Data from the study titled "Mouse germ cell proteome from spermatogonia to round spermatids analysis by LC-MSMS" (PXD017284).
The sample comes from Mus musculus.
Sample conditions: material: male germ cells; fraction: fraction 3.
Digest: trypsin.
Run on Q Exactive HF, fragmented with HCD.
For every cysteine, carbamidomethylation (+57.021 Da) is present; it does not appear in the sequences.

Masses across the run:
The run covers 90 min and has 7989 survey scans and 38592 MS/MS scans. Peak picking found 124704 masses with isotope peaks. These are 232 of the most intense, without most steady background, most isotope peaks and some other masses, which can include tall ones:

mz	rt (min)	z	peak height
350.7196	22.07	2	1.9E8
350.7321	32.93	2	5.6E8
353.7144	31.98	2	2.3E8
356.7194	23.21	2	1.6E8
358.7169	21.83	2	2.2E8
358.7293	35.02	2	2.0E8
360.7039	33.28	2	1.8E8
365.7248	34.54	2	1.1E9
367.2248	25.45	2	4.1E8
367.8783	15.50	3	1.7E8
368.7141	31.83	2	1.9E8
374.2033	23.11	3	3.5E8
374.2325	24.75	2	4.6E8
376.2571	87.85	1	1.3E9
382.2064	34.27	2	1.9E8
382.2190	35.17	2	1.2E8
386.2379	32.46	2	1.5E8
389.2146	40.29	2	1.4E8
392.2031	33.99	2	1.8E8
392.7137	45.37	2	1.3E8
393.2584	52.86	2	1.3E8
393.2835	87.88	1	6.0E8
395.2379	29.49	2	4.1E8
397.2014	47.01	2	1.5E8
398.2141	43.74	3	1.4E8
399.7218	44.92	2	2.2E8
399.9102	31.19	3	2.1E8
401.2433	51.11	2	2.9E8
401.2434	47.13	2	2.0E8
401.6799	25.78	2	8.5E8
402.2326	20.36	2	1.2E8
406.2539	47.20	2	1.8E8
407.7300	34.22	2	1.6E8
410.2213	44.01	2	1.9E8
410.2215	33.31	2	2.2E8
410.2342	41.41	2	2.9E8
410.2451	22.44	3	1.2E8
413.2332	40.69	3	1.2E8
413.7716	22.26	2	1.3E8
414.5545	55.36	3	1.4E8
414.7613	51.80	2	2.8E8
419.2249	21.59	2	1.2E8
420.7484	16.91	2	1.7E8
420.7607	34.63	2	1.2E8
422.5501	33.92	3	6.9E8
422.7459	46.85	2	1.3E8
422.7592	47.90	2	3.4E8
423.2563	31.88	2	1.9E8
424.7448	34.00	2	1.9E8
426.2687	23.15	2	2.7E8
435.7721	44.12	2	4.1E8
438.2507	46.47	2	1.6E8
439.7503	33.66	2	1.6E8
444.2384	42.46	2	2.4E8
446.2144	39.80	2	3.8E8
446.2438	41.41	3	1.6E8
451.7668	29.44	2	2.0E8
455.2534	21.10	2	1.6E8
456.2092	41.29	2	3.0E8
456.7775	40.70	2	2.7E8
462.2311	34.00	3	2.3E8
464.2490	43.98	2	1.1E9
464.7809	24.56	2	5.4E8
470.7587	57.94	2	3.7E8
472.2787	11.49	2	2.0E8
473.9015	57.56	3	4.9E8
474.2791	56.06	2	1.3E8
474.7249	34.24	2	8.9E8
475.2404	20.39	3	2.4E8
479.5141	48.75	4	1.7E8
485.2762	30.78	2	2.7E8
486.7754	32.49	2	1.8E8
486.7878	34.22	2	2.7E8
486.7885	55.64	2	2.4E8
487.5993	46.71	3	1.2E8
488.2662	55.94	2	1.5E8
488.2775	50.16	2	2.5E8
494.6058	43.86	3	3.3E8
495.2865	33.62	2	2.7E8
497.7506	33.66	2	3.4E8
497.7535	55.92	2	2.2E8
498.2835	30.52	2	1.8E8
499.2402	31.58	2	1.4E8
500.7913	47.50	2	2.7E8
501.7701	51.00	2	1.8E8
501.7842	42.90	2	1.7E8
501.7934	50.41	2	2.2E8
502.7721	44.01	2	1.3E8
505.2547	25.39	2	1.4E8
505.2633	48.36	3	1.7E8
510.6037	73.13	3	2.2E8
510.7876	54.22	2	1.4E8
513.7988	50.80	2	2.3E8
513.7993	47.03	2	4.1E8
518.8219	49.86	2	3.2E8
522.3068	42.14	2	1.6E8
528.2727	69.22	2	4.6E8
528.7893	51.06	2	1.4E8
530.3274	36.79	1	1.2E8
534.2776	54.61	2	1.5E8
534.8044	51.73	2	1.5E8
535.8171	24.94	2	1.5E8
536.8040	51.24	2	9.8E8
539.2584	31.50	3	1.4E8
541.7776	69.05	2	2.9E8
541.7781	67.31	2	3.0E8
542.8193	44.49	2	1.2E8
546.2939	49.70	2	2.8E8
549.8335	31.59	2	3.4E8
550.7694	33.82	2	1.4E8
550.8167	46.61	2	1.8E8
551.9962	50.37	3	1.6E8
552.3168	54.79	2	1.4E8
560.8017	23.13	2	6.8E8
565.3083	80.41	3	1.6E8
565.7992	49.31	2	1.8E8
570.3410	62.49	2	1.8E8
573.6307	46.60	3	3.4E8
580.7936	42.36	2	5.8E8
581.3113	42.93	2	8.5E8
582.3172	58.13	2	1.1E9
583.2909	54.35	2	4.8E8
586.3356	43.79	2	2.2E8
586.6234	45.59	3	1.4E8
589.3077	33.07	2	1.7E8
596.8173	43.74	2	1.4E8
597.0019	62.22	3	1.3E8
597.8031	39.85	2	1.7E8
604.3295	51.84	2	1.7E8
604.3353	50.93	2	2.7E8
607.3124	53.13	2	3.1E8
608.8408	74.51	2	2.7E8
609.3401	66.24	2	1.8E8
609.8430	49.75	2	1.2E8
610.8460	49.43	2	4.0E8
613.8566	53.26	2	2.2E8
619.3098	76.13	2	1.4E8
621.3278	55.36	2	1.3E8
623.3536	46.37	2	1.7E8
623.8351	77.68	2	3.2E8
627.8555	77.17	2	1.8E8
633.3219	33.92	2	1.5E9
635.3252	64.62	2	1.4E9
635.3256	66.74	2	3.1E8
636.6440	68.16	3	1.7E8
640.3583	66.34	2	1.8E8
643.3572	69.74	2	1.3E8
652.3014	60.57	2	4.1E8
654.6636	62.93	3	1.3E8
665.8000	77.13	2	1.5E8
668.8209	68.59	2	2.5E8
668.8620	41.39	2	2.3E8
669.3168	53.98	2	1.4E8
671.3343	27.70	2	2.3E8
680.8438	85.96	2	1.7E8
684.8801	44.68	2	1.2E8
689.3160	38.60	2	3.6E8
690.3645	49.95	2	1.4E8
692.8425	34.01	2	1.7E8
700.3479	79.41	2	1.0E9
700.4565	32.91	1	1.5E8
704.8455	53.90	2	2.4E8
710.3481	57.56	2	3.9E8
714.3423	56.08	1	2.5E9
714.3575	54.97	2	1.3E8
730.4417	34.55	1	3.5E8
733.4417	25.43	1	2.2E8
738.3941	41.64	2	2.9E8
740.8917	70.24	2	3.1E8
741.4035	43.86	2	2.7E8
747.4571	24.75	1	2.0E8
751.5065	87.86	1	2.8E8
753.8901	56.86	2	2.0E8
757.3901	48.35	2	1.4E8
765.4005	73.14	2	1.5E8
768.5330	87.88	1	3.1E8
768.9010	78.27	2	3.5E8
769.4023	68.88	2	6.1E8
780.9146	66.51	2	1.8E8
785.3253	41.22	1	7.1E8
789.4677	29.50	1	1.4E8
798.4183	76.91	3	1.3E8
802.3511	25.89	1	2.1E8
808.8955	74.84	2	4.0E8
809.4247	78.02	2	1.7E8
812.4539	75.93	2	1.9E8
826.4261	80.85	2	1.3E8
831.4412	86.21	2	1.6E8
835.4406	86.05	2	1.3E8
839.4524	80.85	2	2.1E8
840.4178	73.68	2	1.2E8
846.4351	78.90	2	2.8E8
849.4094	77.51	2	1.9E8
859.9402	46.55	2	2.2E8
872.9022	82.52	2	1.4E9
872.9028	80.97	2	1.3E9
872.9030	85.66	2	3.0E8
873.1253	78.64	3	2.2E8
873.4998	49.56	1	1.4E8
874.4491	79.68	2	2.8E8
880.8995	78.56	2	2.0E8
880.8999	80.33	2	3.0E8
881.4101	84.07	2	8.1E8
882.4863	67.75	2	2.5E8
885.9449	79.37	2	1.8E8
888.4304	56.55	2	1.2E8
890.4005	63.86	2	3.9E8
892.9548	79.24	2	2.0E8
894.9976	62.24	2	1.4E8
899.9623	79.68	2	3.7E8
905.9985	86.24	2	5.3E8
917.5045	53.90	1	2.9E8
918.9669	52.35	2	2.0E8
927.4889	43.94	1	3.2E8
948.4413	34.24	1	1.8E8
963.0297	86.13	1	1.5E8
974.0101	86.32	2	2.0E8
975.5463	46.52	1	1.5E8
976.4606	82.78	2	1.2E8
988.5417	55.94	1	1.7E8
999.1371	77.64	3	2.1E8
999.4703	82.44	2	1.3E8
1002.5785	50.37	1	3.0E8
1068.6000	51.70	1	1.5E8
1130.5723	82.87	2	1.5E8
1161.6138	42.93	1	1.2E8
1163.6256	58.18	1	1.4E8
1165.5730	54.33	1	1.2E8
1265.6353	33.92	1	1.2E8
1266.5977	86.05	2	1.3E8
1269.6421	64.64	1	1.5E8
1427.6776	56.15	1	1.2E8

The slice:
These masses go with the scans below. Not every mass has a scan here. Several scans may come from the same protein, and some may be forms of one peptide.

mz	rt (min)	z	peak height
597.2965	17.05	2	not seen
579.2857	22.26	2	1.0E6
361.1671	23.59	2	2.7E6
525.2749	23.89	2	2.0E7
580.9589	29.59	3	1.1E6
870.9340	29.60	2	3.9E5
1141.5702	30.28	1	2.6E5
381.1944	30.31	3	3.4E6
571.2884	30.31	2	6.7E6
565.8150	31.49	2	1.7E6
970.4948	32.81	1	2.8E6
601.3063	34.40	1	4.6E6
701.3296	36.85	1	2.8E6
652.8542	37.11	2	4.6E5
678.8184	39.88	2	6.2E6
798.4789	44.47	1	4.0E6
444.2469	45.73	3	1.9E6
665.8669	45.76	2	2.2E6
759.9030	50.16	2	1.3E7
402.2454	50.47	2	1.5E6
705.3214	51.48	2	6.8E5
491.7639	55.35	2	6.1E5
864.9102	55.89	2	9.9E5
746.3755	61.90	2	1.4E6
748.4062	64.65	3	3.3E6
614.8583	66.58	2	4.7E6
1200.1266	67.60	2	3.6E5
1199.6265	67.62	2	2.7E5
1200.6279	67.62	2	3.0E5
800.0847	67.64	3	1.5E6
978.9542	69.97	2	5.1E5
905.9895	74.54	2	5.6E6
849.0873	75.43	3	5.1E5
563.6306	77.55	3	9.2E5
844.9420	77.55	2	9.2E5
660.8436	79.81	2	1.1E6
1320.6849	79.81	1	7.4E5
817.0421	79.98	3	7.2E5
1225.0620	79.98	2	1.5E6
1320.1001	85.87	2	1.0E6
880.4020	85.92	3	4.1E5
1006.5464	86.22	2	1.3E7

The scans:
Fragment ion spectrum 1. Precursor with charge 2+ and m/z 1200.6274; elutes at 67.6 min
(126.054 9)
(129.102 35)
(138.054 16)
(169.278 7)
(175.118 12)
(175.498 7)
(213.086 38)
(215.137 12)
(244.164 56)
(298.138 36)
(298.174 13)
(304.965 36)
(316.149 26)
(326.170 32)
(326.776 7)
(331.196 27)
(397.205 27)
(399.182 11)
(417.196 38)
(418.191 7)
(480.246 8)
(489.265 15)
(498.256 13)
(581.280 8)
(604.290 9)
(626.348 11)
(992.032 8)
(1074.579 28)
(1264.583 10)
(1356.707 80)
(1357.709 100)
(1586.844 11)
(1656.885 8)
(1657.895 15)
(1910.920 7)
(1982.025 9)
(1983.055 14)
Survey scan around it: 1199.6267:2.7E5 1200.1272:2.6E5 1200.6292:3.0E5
Annotation:
129.102  y1-18
213.086  int(PD)
215.137  int(IT)
244.164  y2
298.138  b3-18
316.149  b3
326.170  int(PDI)
331.196  y3
397.205  int(PDIA)
399.182  b4-18
417.196  b4
489.265  y5
498.256  int(PDIAT)
604.290  y6
626.348  int(PDIATK)
1074.579  y10
1356.707  y13
1357.709  y13 iso1
1656.885  y16
1657.895  y16 iso1
Interpretation: DSITPDIATKPGQPLFLDSASPK picked at isotope +2 (prob. 90%)
Source protein: Zinc finger protein 800 (Znf800, Q0VEE6)

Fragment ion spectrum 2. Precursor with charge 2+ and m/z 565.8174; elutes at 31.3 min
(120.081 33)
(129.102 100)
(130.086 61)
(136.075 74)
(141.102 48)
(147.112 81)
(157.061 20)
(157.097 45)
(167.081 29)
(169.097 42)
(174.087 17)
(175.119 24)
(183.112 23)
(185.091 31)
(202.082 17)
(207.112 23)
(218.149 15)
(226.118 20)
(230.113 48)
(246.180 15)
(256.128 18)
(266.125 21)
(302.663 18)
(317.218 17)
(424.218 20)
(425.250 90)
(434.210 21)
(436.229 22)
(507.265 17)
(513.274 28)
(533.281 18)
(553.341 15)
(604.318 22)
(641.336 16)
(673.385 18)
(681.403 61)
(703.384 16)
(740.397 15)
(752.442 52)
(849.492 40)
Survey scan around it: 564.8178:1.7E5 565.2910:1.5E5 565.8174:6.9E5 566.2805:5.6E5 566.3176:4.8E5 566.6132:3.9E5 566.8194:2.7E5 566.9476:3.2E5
Annotation:
129.102  y1-18
130.086  y1-17
147.112  y1
183.112  a2
226.118  int(PAG)
246.180  y2
266.125  int(GAH)
317.218  y3
425.250  y9(2+)
434.210  int(PAGAH)
533.281  int(PAGAHV)
553.341  y5
681.403  y7
752.442  y8
849.492  y9
Interpretation: [-17.0265]-QVAPAGAHVAVK (prob. 99%)
Source protein: Polynucleotide 5'-hydroxyl-kinase NOL9 (Nol9, Q3TZX8)

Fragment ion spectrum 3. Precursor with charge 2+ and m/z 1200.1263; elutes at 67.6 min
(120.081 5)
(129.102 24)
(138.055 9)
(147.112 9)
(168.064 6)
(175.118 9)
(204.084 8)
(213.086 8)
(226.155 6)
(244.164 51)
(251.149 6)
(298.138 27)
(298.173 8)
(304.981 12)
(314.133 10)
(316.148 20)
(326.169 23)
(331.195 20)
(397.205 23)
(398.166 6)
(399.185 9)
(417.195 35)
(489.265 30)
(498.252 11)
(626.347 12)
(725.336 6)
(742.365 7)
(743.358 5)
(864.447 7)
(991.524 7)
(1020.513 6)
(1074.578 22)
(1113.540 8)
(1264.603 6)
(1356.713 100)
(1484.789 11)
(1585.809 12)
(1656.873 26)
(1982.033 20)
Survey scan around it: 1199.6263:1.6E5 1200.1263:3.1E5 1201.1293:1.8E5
Annotation:
120.081  Imm-F
129.102  y1-18
147.112  y1
213.086  int(PD)
226.155  y2-18
244.164  y2
298.138  b3-18
314.133  int(TPD)
316.148  b3
326.169  int(PDI)
331.195  y3
397.205  int(PDIA)
399.185  b4-18
417.195  b4
489.265  y5
498.252  int(PDIAT)
626.347  int(PDIATK)
742.365  b7
864.447  y8
991.524  y19(2+)
1074.578  y10
1356.713  y13
1484.789  y14
1656.873  y16
1982.033  y19
Interpretation: DSITPDIATKPGQPLFLDSASPK picked at isotope +1 (prob. 99%)
Source protein: Zinc finger protein 800 (Znf800, Q0VEE6)

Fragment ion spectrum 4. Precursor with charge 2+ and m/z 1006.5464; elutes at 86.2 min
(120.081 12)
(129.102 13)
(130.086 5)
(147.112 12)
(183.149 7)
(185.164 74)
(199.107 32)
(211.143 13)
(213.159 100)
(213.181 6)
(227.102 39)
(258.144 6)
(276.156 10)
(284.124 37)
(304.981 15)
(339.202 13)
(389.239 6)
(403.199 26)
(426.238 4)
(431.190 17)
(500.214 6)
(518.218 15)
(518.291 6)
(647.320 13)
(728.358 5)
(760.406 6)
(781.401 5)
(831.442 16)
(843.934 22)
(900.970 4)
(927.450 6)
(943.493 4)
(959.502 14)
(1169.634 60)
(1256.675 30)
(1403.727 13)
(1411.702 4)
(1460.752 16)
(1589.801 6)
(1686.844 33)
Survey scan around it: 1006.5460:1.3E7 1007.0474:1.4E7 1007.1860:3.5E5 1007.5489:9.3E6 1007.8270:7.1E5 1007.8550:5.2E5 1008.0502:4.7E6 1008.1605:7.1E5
Annotation:
120.081  Imm-F
129.102  y1-18
130.086  y1-17
147.112  y1
183.149  int(LP-28)
185.164  a2
199.107  int(PE-28)
211.143  int(LP)
213.159  b2
227.102  int(PE)
258.144  y2-18
276.156  y2
284.124  int(PEG)
339.202  int(PIQ)
389.239  y3
431.190  int(PEGF)
518.291  y4
647.320  y5
760.406  y6
831.442  y7
843.934  y15(2+)
959.502  y8
1169.634  y10
1256.675  y11
1403.727  y12
1460.752  y13
1589.801  y14
1686.844  y15
Interpretation: IVLPEGFSPIQALEELEK (prob. 99%)
Source protein: WD repeat-containing protein 81 (Wdr81, Q5ND34)

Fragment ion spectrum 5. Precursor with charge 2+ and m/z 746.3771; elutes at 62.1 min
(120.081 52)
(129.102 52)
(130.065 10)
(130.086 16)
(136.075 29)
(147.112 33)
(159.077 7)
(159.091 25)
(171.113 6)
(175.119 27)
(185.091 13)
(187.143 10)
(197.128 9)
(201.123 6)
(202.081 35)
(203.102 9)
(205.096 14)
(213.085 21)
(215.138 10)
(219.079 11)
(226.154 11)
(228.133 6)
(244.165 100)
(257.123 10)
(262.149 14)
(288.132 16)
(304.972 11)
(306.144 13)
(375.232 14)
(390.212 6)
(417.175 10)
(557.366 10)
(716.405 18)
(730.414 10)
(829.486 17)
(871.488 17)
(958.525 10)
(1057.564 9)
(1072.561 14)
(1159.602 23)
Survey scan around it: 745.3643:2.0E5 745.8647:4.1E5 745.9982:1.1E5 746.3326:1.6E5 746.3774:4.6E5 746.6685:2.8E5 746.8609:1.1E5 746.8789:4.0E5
Annotation:
120.081  Imm-F
129.102  y1-18
130.086  y1-17
147.112  y1
159.077  int(GT)
159.091  Imm-W
187.143  int(TI-28)
197.128  int(VP)
205.096  b2
215.138  int(TI)
226.154  y2-18
244.165  y2
288.132  b3-18
306.144  b3
417.175  b4-18
557.366  y5
871.488  y8
1057.564  y9
Interpretation: FGTEWAQN[+0.9840]TIVPK (prob. 95%)
Source protein: Serine/threonine-protein phosphatase 2A 65 kDa regulatory subunit A beta isoform (Ppp2r1b, Q7TNP2)

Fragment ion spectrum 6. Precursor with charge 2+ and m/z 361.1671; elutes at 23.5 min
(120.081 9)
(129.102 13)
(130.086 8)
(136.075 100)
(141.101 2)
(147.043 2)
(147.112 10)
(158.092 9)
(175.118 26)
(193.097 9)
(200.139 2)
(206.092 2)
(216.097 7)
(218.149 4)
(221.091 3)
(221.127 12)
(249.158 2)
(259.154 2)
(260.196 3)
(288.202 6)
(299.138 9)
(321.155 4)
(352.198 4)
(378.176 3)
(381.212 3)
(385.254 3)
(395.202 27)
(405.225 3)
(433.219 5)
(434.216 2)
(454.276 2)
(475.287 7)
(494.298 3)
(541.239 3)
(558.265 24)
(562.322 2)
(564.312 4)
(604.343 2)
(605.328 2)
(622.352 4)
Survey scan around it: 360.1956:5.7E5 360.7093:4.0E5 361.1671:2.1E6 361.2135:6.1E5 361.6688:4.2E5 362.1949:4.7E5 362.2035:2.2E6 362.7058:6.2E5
Annotation: no assignments
Interpretation: no peptide assigned

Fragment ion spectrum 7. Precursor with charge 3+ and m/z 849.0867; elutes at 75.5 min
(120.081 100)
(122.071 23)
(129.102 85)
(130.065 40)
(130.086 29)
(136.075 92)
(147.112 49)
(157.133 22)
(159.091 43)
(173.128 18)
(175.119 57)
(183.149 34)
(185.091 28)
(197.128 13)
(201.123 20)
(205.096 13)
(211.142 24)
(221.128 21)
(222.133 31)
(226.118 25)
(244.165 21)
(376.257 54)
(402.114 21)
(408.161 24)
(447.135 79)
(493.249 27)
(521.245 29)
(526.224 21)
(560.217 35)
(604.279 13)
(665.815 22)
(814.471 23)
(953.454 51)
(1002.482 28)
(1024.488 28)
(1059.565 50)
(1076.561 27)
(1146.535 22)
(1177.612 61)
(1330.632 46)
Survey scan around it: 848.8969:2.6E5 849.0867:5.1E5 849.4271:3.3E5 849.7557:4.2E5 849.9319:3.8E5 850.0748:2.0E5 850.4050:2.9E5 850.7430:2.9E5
Annotation:
159.091  Imm-W
175.119  y1
211.142  b2-17
521.245  y9-18(2+)
665.815  y12(2+)
1002.482  y8
1146.535  y10
1330.632  y12
Interpretation: KVVLTAGSEGWSPSSGPDMEELLR (prob. 60%)
Source protein: WD repeat-containing protein 81 (Wdr81, Q5ND34), if the peptide is right

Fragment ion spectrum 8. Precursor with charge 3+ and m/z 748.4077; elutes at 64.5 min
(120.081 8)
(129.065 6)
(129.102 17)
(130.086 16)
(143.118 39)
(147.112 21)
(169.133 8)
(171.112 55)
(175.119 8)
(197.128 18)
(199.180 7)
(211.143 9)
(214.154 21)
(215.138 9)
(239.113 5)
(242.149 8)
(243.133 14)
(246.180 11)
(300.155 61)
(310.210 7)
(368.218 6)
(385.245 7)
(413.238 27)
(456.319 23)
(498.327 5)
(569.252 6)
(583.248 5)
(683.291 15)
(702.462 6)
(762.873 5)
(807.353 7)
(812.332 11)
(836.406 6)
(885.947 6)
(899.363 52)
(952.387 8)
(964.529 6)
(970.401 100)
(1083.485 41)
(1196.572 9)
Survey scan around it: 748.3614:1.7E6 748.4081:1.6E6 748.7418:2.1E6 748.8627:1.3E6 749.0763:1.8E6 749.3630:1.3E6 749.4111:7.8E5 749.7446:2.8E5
Annotation:
120.081  Imm-F
129.102  y1-18
130.086  y1-17
147.112  y1
214.154  a2
242.149  b2
246.180  y2
310.210  int(VPL)
456.319  y4
569.252  b5-17
702.462  y6
762.873  b14-17(2+)
807.353  b7-17
836.406  b15-17(2+)
885.947  b16-17(2+)
Interpretation: QISQEHTPVALEAHFVPLVK (prob. 90%)
Source protein: Serine/threonine-protein phosphatase 2A 65 kDa regulatory subunit A beta isoform (Ppp2r1b, Q7TNP2)
Probable co-eluting peptide: GLELIASENFCSR (2+, m/z 748.36): b2 171.112, y1 175.119, b3 300.155, b4 413.238, y5 683.291, y6 812.332, y7 899.363, y8 970.401, y9 1083.485, y10 1196.572

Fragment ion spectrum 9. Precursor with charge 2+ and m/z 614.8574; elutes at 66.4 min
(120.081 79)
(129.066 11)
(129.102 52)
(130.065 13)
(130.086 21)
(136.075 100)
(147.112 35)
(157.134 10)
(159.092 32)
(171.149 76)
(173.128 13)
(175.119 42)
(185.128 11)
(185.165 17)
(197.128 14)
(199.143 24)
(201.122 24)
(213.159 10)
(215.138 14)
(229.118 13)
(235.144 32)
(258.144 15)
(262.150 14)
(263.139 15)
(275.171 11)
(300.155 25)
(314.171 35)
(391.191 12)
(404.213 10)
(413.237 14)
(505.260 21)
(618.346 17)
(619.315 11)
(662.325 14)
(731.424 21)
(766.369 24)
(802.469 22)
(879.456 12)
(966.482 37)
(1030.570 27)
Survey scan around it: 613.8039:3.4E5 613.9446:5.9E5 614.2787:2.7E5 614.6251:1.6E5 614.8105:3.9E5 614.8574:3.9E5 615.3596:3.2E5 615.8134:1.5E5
Annotation:
129.102  y1-18
130.086  y1-17
147.112  y1
171.149  a2
199.143  b2
258.144  y2-17
275.171  y2
300.155  int(DLA)
314.171  b3
404.213  y3
413.237  int(DLAL)
505.260  y4
618.346  y5
731.424  y6
802.469  y7
1030.570  y9
Interpretation: VVDLALLTEQK (prob. 99%)
Source protein: Protein FAM193A (Fam193a, Q8CGI1)

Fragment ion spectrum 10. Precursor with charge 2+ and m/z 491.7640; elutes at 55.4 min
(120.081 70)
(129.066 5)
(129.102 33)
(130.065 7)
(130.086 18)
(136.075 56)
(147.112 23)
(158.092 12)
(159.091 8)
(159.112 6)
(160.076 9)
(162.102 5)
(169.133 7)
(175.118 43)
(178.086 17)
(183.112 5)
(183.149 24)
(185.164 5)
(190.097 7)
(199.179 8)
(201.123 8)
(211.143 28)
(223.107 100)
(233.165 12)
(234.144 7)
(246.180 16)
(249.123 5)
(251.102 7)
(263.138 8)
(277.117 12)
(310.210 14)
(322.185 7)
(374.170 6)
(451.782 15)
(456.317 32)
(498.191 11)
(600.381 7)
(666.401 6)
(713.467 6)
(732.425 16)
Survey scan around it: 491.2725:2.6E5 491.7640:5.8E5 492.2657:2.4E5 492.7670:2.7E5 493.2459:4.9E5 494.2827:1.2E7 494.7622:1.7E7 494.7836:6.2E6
Annotation:
120.081  Imm-F
129.102  y1-18
130.086  y1-17
136.075  Imm-Y
147.112  y1
183.149  int(PL-28)
211.143  int(PL)
223.107  a2
246.180  y2
249.123  int(FE-28)
251.102  b2
277.117  int(FE)
310.210  int(PLV)
374.170  int(FEP)
456.317  y4
732.425  y6
Interpretation: SYFEPLVK (prob. 98%)
Source protein: Protein MCM10 homolog (Mcm10, Q0VBD2)

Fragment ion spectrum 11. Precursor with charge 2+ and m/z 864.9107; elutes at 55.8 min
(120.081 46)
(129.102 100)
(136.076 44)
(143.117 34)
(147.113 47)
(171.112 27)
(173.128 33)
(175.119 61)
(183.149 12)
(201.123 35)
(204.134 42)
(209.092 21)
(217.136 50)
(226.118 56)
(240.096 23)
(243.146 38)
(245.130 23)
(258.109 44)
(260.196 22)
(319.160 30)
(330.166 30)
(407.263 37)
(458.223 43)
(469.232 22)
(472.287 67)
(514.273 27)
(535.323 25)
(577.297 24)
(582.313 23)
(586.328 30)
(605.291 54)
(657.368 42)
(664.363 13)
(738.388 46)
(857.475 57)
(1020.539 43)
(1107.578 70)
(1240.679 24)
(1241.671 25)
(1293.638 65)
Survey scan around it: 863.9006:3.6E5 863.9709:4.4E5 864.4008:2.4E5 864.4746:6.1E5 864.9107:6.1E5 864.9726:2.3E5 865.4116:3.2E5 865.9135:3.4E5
Annotation:
120.081  Imm-F
136.076  Imm-Y
175.119  y1
472.287  y4
586.328  y5
657.368  y6
857.475  y8
1020.539  y9
1107.578  y10
1293.638  y12
Interpretation: SGSGFGESYSLANPSIR (prob. 99%)
Source protein: Chromatin-remodeling ATPase INO80 (Ino80, Q6ZPV2)

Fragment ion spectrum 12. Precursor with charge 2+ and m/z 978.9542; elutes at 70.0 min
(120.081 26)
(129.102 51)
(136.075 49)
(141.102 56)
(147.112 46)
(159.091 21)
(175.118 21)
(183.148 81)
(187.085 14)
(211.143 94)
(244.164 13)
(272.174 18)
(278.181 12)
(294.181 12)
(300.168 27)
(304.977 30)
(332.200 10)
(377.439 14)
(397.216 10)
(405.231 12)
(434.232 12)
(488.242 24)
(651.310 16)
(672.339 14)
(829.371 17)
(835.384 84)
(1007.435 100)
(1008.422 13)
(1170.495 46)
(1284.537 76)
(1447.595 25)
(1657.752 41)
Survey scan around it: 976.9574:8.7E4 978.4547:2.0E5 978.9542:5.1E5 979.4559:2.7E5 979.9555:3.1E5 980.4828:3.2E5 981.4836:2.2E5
Annotation:
136.075  Imm-Y
159.091  Imm-W
175.118  y1
183.148  int(PL-28)
211.143  int(PL)
272.174  a2
300.168  b2
397.216  b3
434.232  y4
651.310  int(PLYNY)
829.371  y15(2+)
835.384  y8
1007.435  y10
1170.495  y11
1284.537  y12
1447.595  y13
1657.752  y15
Interpretation: LWPLYNYGDGTNETASR (prob. 99%)
Source protein: WD repeat-containing protein 81 (Wdr81, Q5ND34)

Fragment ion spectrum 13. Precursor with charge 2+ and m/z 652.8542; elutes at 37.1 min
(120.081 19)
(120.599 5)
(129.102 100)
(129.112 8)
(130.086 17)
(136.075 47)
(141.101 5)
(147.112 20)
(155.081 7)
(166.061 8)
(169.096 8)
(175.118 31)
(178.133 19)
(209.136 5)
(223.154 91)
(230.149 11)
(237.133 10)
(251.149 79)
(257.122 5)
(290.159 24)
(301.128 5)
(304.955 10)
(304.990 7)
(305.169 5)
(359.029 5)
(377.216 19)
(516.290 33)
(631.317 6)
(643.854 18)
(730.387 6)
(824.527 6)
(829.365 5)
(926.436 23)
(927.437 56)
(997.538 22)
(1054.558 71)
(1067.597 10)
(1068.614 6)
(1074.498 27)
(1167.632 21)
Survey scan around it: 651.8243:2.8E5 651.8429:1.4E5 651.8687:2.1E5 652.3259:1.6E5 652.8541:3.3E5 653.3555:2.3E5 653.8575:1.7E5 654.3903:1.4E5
Annotation: no assignments
Interpretation: none found

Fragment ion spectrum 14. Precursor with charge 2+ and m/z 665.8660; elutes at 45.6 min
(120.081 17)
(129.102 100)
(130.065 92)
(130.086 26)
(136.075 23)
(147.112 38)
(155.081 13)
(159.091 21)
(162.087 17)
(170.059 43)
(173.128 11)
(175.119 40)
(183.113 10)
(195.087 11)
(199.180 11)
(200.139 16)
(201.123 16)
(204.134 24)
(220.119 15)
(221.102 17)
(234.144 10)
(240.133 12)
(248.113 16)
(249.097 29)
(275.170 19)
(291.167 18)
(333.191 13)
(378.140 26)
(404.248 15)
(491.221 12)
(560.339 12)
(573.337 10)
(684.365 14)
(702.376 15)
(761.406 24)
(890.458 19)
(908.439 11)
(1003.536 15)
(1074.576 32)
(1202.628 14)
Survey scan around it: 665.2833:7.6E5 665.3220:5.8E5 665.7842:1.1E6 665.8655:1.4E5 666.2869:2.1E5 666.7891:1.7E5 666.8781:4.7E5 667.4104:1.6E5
Annotation:
175.119  y1
240.133  b2-17
761.406  y7
890.458  y8
1003.536  y9
1074.576  y10
1202.628  y11
Interpretation: KQALESILASDR (prob. 99%)
Source protein: Rab3 GTPase-activating protein non-catalytic subunit (Rab3gap2, Q8BMG7)

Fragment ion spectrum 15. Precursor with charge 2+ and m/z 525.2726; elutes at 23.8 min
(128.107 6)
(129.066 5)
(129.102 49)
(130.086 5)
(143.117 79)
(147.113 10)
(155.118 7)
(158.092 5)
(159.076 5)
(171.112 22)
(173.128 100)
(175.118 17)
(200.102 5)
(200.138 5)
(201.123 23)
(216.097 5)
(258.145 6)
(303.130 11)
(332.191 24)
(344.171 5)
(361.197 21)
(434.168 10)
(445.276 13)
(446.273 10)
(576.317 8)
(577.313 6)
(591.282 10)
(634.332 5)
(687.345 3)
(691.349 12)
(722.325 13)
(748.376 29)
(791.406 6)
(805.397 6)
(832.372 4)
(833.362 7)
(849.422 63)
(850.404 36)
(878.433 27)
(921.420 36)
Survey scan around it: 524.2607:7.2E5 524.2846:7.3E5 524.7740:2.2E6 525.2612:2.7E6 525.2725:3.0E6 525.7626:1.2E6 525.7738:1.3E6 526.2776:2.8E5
Annotation:
158.092  y1-17
173.128  a2
175.118  y1
201.123  b2
216.097  int(TGG)
258.145  int(VTG)
446.273  y4
577.313  y5
634.332  y6
691.349  y7
748.376  y8
849.422  y9
Interpretation: TVTGGGMAVTR (prob. 99%)
Source protein: Ubiquitin carboxyl-terminal hydrolase 37 (Usp37, Q8C0R0)

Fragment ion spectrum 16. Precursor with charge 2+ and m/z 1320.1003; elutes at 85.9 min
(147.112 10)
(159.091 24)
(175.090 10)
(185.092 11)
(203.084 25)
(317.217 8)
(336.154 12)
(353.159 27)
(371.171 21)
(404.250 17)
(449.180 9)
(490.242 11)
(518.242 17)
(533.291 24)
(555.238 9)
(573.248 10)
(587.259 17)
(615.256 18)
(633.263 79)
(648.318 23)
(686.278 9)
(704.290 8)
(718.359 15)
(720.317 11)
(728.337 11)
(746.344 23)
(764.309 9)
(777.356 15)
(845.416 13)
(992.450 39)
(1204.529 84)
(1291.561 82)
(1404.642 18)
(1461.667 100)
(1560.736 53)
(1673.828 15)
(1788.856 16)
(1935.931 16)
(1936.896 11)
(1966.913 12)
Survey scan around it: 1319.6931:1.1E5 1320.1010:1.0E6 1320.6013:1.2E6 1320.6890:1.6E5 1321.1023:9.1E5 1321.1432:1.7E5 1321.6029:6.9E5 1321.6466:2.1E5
Annotation:
147.112  y1
159.091  Imm-W
175.090  a2
185.092  int(PS)
203.084  b2
317.217  y3
353.159  int(PSW-18)
371.171  int(PSW)
404.250  y4
449.180  int(WFD)
518.242  int(PSWF)
533.291  y5
633.263  int(PSWFD)
648.318  y6
686.278  b6-18
704.290  b6
746.344  int(PSWFDI)
777.356  y7
992.450  y9
1204.529  y11
1291.561  y12
1404.642  y13
1461.667  y14
1560.736  y15
1673.828  y16
1788.856  y17
Interpretation: MAMPSWFDIVGLSPDSQEDESGIK (prob. 99%)
Source protein: Acyl-protein thioesterase 1 (Lypla1, P97823)

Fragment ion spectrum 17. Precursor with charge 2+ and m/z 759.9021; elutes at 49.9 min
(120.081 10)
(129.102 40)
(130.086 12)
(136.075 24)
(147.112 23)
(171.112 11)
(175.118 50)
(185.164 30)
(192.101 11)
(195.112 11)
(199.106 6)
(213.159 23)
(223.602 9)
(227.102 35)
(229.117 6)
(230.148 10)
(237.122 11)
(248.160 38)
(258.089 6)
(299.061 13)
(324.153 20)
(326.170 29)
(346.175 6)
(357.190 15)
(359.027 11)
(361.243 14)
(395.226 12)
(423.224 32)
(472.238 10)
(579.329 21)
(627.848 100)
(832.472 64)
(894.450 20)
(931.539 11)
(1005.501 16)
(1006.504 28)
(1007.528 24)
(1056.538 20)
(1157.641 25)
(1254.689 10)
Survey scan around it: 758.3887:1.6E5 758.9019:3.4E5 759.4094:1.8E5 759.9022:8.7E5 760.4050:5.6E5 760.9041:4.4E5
Annotation:
129.102  y1-18
130.086  y1-17
136.075  Imm-Y
147.112  y1
171.112  int(TP-28)
185.164  int(VI-28)
195.112  int(PP)
199.106  int(TP)
213.159  int(VI)
227.102  int(PE)
229.117  int(EV)
230.148  y2-18
237.122  a2
248.160  y2
324.153  int(PPE)
326.170  int(PEV)
361.243  y3
423.224  int(PPEV)
472.238  int(PSTSV)
579.329  y11(2+)
627.848  y12(2+)
832.472  y8
931.539  y9
1157.641  y11
1254.689  y12
Interpretation: YTPPEVPSTSVITK (prob. 99%)
Source protein: Ubiquitin carboxyl-terminal hydrolase 7 (Usp7, E9PXY8)

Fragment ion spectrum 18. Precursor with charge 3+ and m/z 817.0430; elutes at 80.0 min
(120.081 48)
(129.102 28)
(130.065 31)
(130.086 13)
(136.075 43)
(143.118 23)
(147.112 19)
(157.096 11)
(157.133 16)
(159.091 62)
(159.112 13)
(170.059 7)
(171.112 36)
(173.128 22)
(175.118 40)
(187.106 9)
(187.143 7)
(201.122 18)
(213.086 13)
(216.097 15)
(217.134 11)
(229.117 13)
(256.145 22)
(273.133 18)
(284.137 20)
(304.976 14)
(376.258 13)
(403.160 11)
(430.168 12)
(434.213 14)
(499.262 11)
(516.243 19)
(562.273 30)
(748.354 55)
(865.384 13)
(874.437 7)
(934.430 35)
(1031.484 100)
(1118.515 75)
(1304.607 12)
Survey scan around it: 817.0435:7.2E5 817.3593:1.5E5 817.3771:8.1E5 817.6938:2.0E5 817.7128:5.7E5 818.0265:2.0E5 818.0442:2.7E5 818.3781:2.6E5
Annotation:
143.118  a2
159.091  Imm-W
159.112  int(SV-28)
171.112  b2
175.118  y1
187.106  int(SV)
201.122  int(ID-28)
216.097  int(SQ)
229.117  int(ID)
256.145  int(PW-28)
284.137  int(PW)
403.160  int(TWD)
434.213  y3
516.243  y7(2+)
562.273  y4
748.354  y5
934.430  y6
1031.484  y7
1118.515  y8
1304.607  y10
Interpretation: VAIDETWDSQSVSPWWQQMR (prob. 90%)
Source protein: Rab3 GTPase-activating protein non-catalytic subunit (Rab3gap2, Q8BMG7)

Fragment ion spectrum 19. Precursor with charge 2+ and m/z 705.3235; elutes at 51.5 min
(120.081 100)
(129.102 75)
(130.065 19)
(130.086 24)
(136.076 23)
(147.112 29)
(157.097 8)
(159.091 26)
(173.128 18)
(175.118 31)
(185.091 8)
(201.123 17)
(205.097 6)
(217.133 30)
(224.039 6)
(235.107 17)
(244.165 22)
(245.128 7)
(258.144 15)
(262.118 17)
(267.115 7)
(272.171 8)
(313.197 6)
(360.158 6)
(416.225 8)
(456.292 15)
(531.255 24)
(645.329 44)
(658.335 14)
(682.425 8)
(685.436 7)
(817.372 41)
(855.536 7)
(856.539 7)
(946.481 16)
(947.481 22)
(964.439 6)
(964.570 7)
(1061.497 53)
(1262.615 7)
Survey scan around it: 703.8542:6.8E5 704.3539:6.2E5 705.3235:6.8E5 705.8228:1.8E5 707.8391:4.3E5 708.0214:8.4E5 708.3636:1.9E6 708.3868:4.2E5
Annotation:
120.081  Imm-F
157.097  int(SP-28)
175.118  y1
185.091  int(SP)
205.097  int(GF)
217.133  int(PF-28)
235.107  int(FS)
245.128  int(PF)
262.118  b3
416.225  y4
531.255  y10(2+)
645.329  y6
817.372  y8
964.439  y9
1061.497  y10
Interpretation: GGFSPFGN[+0.9840]TQGPSR (prob. 98%)
Source protein: Rab3 GTPase-activating protein non-catalytic subunit (Rab3gap2, Q8BMG7)

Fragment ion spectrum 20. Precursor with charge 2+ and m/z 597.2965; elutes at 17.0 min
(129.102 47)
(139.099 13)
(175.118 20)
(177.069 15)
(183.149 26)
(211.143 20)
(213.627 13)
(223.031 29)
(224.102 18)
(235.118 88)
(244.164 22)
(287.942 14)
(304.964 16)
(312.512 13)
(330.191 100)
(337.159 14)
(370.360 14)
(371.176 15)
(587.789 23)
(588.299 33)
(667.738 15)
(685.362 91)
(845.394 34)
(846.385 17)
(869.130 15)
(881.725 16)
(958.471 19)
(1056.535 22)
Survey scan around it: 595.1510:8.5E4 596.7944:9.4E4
Annotation:
175.118  y1
183.149  int(PL-28)
211.143  int(PL)
235.118  b2
330.191  b3-18
371.176  int(PLC)
587.789  precursor-18(2+)
588.299  y6
685.362  y7
845.394  y8
958.471  y9
Interpretation: HPLCPGTSPAR picked at isotope +1 (prob. 99%)
Source protein: Ankyrin repeat and BTB/POZ domain-containing protein 2 (Abtb2, Q7TQI7)

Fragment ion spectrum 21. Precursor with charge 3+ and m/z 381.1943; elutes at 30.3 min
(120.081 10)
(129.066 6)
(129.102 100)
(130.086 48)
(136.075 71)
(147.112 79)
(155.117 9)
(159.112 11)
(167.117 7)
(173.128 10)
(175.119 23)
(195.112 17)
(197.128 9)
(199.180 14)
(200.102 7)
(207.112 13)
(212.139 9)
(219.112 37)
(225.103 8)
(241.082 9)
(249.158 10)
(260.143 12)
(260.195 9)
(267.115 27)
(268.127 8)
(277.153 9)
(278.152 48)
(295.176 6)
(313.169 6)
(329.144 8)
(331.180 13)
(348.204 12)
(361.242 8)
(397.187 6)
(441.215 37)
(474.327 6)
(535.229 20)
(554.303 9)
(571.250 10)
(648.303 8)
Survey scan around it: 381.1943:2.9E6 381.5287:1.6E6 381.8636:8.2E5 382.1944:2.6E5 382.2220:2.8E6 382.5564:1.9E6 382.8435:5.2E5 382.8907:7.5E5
Annotation:
129.102  y1-18
130.086  y1-17
136.075  Imm-Y
147.112  y1
200.102  int(AQ)
249.158  int(LY-28)
260.143  b2
277.153  int(LY)
278.152  y2
313.169  b3-18
329.144  int(AQE)
331.180  b3
441.215  y3
554.303  y4
571.250  b5-17
Interpretation: KMAQELYMK (prob. 99%)
Source protein: Eukaryotic translation initiation factor 3 subunit B (Eif3b, Q8JZQ9)

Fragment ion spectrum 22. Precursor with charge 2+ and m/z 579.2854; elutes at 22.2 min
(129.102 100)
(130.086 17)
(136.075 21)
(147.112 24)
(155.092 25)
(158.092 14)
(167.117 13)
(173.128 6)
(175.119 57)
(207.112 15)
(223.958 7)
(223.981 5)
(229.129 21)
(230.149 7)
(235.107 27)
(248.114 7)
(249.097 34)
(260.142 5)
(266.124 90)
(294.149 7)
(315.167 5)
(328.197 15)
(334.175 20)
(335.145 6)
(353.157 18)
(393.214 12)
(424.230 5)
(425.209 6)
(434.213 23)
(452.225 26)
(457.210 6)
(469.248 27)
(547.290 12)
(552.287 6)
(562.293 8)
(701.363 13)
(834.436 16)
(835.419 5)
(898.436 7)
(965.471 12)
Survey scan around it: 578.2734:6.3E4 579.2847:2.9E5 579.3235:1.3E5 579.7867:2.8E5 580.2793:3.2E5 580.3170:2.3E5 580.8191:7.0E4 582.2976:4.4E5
Against scan 21, the neutral mass is about 16.00 Da heavier. Shared peaks include that scan's b2 and y1. Moved by the same mass: that scan's y2 to 294.149, y3 to 457.210.
Annotation:
129.102  y1-18
130.086  y1-17
136.075  Imm-Y
147.112  y1
230.149  y2-64
260.142  b2
294.149  y2
393.214  y3-64
457.210  y3
547.290  precursor-64(2+)
552.287  y4-18
701.363  b6
834.436  y7-64
898.436  y7
965.471  y8-64
Interpretation: KMAQELYM[+15.9949]K (prob. 90%)
Source protein: Eukaryotic translation initiation factor 3 subunit B (Eif3b, Q8JZQ9)

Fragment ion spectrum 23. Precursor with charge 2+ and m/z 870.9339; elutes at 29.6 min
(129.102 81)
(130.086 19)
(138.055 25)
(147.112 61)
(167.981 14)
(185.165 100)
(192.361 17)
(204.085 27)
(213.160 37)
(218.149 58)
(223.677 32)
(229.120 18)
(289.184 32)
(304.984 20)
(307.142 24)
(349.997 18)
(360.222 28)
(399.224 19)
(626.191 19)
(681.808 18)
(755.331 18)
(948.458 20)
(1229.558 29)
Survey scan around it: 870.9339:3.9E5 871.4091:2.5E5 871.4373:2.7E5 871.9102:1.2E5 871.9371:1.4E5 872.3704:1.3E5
Annotation:
129.102  y1-18
130.086  y1-17
147.112  y1
185.165  a2
213.160  b2
218.149  y2
289.184  y3
360.222  y4
399.224  b4
948.458  y9
1229.558  y12
Interpretation: LVEGLSGHNCSQVAAAK (prob. 99%)
Source protein: Inhibitor of Bruton tyrosine kinase (Ibtk, Q6ZPR6)

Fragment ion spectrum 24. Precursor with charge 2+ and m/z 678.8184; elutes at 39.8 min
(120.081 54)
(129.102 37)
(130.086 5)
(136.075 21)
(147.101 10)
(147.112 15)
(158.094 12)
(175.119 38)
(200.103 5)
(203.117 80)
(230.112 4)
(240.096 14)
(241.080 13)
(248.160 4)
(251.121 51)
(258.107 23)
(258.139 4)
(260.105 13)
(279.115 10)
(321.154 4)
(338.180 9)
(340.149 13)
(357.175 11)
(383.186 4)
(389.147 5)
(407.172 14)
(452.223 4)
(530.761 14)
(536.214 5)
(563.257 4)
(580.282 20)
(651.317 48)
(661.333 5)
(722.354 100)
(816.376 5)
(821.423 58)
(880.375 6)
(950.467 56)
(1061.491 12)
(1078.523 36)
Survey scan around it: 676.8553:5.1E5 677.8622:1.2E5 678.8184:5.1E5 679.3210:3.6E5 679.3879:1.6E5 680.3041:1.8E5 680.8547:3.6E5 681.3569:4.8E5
Annotation:
120.081  Imm-F
136.075  Imm-Y
158.094  y1-17
175.119  y1
200.103  int(AQ)
230.112  int(QE-28)
240.096  int(QE-18)
251.121  a2
258.107  int(QE)
260.105  int(MQ)
279.115  b2
321.154  y2-17
338.180  y2
357.175  int(QEV)
389.147  int(MQE)
407.172  b3
452.223  y3
530.761  y9-18(2+)
536.214  b4
563.257  y4-17
580.282  y4
651.317  y5
722.354  y6
821.423  y7
950.467  y8
1061.491  y9-17
1078.523  y9
Interpretation: FMQEVAAQNYR (prob. 99%)
Source protein: WD repeat-containing protein 81 (Wdr81, Q5ND34)

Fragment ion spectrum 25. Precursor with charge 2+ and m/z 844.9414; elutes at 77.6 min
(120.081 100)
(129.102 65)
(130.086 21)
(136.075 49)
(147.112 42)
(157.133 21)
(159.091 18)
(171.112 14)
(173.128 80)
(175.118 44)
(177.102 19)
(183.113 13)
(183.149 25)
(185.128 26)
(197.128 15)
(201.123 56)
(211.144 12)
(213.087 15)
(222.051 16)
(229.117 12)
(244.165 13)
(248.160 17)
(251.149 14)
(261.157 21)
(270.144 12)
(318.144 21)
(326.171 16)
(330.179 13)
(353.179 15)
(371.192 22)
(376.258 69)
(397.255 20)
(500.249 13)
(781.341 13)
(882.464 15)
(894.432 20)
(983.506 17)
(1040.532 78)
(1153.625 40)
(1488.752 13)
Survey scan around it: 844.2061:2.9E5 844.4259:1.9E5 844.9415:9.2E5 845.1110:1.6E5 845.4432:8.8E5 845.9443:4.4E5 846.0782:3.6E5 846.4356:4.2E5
Annotation:
120.081  Imm-F
129.102  y1-18
130.086  y1-17
147.112  y1
171.112  int(LG)
173.128  a2
183.113  b2-18
201.123  b2
251.149  int(HL)
261.157  int(FL)
270.144  b3-18
371.192  b4-18
397.255  y3
882.464  y7
983.506  y8
1040.532  y9
1153.625  y10
1488.752  y13
Interpretation: SISTFLGTLENEHLK (prob. 99%)
Source protein: Protein FAM193A (Fam193a, Q8CGI1)

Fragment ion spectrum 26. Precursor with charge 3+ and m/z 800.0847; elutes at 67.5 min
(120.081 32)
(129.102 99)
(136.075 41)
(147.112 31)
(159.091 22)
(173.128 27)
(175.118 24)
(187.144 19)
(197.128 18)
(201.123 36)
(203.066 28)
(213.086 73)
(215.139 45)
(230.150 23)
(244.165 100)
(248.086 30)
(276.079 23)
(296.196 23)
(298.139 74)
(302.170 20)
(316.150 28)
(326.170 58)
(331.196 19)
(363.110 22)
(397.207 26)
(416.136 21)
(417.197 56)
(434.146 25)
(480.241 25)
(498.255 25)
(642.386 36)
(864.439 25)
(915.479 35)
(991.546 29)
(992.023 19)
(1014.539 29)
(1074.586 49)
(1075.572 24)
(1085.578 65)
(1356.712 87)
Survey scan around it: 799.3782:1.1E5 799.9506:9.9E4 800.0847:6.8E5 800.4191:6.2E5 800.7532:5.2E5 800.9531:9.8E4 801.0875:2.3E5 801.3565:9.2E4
Annotation:
120.081  Imm-F
129.102  y1-18
147.112  y1
203.066  b2
244.165  y2
298.139  b3-18
302.170  int(SIT)
316.150  b3
326.170  int(PDI)
331.196  y3
397.207  int(PDIA)
417.197  b4
498.255  int(PDIAT)
864.439  y8
1074.586  y10
1356.712  y13
Interpretation: DSITPDIATKPGQPLFLDSASPK (prob. 90%)
Source protein: Zinc finger protein 800 (Znf800, Q0VEE6)

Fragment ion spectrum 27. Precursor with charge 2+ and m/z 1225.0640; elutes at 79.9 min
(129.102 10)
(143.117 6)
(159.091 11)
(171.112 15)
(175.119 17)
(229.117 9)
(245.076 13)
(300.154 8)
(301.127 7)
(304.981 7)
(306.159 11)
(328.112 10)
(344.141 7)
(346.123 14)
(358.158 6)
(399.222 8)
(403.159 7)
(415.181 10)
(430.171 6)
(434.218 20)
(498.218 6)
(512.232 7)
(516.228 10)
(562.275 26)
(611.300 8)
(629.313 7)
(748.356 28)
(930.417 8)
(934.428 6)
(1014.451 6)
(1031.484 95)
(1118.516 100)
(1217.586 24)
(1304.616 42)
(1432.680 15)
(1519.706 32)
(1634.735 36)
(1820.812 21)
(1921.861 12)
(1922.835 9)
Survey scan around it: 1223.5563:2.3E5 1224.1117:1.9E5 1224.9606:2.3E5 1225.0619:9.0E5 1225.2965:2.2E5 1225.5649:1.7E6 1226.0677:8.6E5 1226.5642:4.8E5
The same neutral mass as scan 18, at another charge and at about the same time. The peaks in common include scan 18's y1, y3, y4, y5, y6, y7, y8 and y10.
Annotation:
143.117  a2
159.091  Imm-W
171.112  b2
175.119  y1
229.117  int(ID)
245.076  int(DE)
300.154  int(AID)
306.159  y2
328.112  int(DET-18)
346.123  int(DET)
358.158  int(IDE)
399.222  b4
403.159  int(TWD)
434.218  y3
562.275  y4
611.300  b6-18
629.313  b6
748.356  y5
930.417  b8
934.428  y6
1014.451  y7-17
1031.484  y7
1118.516  y8
1217.586  y9
1304.616  y10
1432.680  y11
1519.706  y12
1634.735  y13
1820.812  y14
1921.861  y15
Interpretation: VAIDETWDSQSVSPWWQQMR (prob. 99%)
Source protein: Rab3 GTPase-activating protein non-catalytic subunit (Rab3gap2, Q8BMG7)

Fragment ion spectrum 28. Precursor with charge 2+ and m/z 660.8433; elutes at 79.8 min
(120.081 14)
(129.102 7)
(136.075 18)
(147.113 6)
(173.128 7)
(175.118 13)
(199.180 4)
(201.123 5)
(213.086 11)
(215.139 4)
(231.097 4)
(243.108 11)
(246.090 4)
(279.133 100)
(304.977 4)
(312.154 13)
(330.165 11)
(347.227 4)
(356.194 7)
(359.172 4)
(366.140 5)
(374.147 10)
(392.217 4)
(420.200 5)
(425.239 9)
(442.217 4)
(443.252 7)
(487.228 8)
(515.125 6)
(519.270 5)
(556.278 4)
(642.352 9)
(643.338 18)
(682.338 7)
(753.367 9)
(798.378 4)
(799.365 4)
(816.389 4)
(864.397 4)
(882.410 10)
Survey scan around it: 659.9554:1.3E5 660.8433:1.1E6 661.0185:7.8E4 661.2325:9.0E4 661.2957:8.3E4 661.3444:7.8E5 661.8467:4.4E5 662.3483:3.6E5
Annotation:
136.075  Imm-Y
173.128  int(TV-28)
201.123  int(TV)
213.086  b2-18
231.097  b2
243.108  int(NQ)
246.090  int(MN)
279.133  y2
312.154  b3-18
330.165  b3
356.194  int(NQI)
359.172  int(IMN)
374.147  int(MNQ)
392.217  y3
425.239  b4-18
443.252  b4
556.278  b5-18
798.378  b7-18
799.365  b7-17
816.389  b7
Interpretation: ETVIMNQILPY (prob. 99%)
Source protein: Serine/threonine-protein phosphatase 2A 65 kDa regulatory subunit A beta isoform (Ppp2r1b, Q7TNP2)

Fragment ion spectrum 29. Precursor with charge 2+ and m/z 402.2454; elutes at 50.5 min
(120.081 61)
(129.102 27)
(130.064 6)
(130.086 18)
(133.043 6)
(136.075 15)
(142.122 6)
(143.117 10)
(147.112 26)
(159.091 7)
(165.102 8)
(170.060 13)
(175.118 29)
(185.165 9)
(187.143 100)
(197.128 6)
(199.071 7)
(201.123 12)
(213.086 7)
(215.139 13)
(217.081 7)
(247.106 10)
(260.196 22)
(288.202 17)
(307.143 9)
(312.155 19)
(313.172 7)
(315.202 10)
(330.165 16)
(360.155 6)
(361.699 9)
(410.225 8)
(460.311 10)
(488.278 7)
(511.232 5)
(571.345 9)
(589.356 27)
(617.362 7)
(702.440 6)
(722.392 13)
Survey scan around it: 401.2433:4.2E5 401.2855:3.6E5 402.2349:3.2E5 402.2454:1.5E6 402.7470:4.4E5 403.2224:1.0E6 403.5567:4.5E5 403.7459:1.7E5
Annotation:
129.102  y1-18
130.086  y1-17
147.112  y1
187.143  a2
197.128  b2-18
215.139  b2
260.196  y2
312.155  int(LES-18)
330.165  int(LES)
460.311  y4
571.345  y5-18
589.356  y5
702.440  y6
Interpretation: TLESLLK (prob. 98%)
Source protein: Sphingomyelin phosphodiesterase (Smpd1, Q04519)

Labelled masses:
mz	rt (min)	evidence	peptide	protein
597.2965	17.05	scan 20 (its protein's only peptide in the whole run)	HPLCPGTSPAR picked at isotope +1	Abtb2 (rests on one peptide)
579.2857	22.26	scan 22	KMAQELYM[+15.9949]K	Eif3b
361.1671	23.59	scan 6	unassigned	-
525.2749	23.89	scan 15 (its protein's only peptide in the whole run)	TVTGGGMAVTR	Usp37 (rests on one peptide)
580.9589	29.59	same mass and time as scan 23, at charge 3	LVEGLSGHNCSQVAAAK	Ibtk
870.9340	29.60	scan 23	LVEGLSGHNCSQVAAAK	Ibtk
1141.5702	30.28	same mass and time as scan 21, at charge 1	KMAQELYMK	Eif3b
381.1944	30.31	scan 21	KMAQELYMK	Eif3b
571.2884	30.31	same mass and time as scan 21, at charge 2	KMAQELYMK	Eif3b
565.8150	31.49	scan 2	[-17.0265]-QVAPAGAHVAVK	Nol9
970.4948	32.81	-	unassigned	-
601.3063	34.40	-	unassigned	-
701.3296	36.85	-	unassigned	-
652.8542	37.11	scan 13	unassigned	-
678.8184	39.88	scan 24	FMQEVAAQNYR	Wdr81
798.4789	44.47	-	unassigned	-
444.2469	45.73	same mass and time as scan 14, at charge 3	KQALESILASDR	Rab3gap2
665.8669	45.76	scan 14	KQALESILASDR	Rab3gap2
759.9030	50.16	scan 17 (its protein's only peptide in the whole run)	YTPPEVPSTSVITK	Usp7 (rests on one peptide)
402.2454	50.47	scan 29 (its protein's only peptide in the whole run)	TLESLLK	Smpd1 (rests on one peptide)
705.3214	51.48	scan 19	GGFSPFGN[+0.9840]TQGPSR	Rab3gap2
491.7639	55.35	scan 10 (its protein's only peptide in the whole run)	SYFEPLVK	Mcm10 (rests on one peptide)
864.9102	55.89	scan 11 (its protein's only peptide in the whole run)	SGSGFGESYSLANPSIR	Ino80 (rests on one peptide)
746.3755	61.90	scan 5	FGTEWAQN[+0.9840]TIVPK	Ppp2r1b
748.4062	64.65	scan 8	QISQEHTPVALEAHFVPLVK	Ppp2r1b
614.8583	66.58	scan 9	VVDLALLTEQK	Fam193a
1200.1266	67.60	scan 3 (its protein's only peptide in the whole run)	DSITPDIATKPGQPLFLDSASPK picked at isotope +1	Znf800 (rests on one peptide)
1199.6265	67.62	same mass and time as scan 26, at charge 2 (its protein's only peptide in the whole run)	DSITPDIATKPGQPLFLDSASPK	Znf800 (rests on one peptide)
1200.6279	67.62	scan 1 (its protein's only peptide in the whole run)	DSITPDIATKPGQPLFLDSASPK picked at isotope +2	Znf800 (rests on one peptide)
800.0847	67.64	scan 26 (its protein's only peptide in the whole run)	DSITPDIATKPGQPLFLDSASPK	Znf800 (rests on one peptide)
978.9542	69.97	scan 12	LWPLYNYGDGTNETASR	Wdr81
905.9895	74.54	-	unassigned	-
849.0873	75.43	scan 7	KVVLTAGSEGWSPSSGPDMEELLR (uncertain)	Wdr81, if the peptide is right
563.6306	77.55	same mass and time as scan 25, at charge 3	SISTFLGTLENEHLK	Fam193a
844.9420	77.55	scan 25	SISTFLGTLENEHLK	Fam193a
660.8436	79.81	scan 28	ETVIMNQILPY	Ppp2r1b
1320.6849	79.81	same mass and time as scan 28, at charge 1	ETVIMNQILPY	Ppp2r1b
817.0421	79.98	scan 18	VAIDETWDSQSVSPWWQQMR	Rab3gap2
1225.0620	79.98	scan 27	VAIDETWDSQSVSPWWQQMR	Rab3gap2
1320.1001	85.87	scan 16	MAMPSWFDIVGLSPDSQEDESGIK	Lypla1
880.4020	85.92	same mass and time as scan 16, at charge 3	MAMPSWFDIVGLSPDSQEDESGIK	Lypla1
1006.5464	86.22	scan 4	IVLPEGFSPIQALEELEK	Wdr81

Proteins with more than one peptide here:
- Scans 4, 12 and 24: 3 peptides of WD repeat-containing protein 81 (Wdr81, Q5ND34). These scans cover residues 136-146, 715-732 and 1667-1683 of its 1934 residues. Scan 7 may belong here too.
- Scans 5, 8 and 28: 3 peptides of Serine/threonine-protein phosphatase 2A 65 kDa regulatory subunit A beta isoform (Ppp2r1b, Q7TNP2). These scans cover residues 126-145, 331-341 and 485-497 of its 601 residues.
- Scans 9 and 25: 2 peptides of Protein FAM193A (Fam193a, Q8CGI1). These scans cover residues 47-61 and 1093-1103 of its 1231 residues.
- Scans 14, 18, 19 and 27: 3 peptides of Rab3 GTPase-activating protein non-catalytic subunit (Rab3gap2, Q8BMG7). These scans cover residues 445-458, 590-601 and 804-823 of its 1366 residues.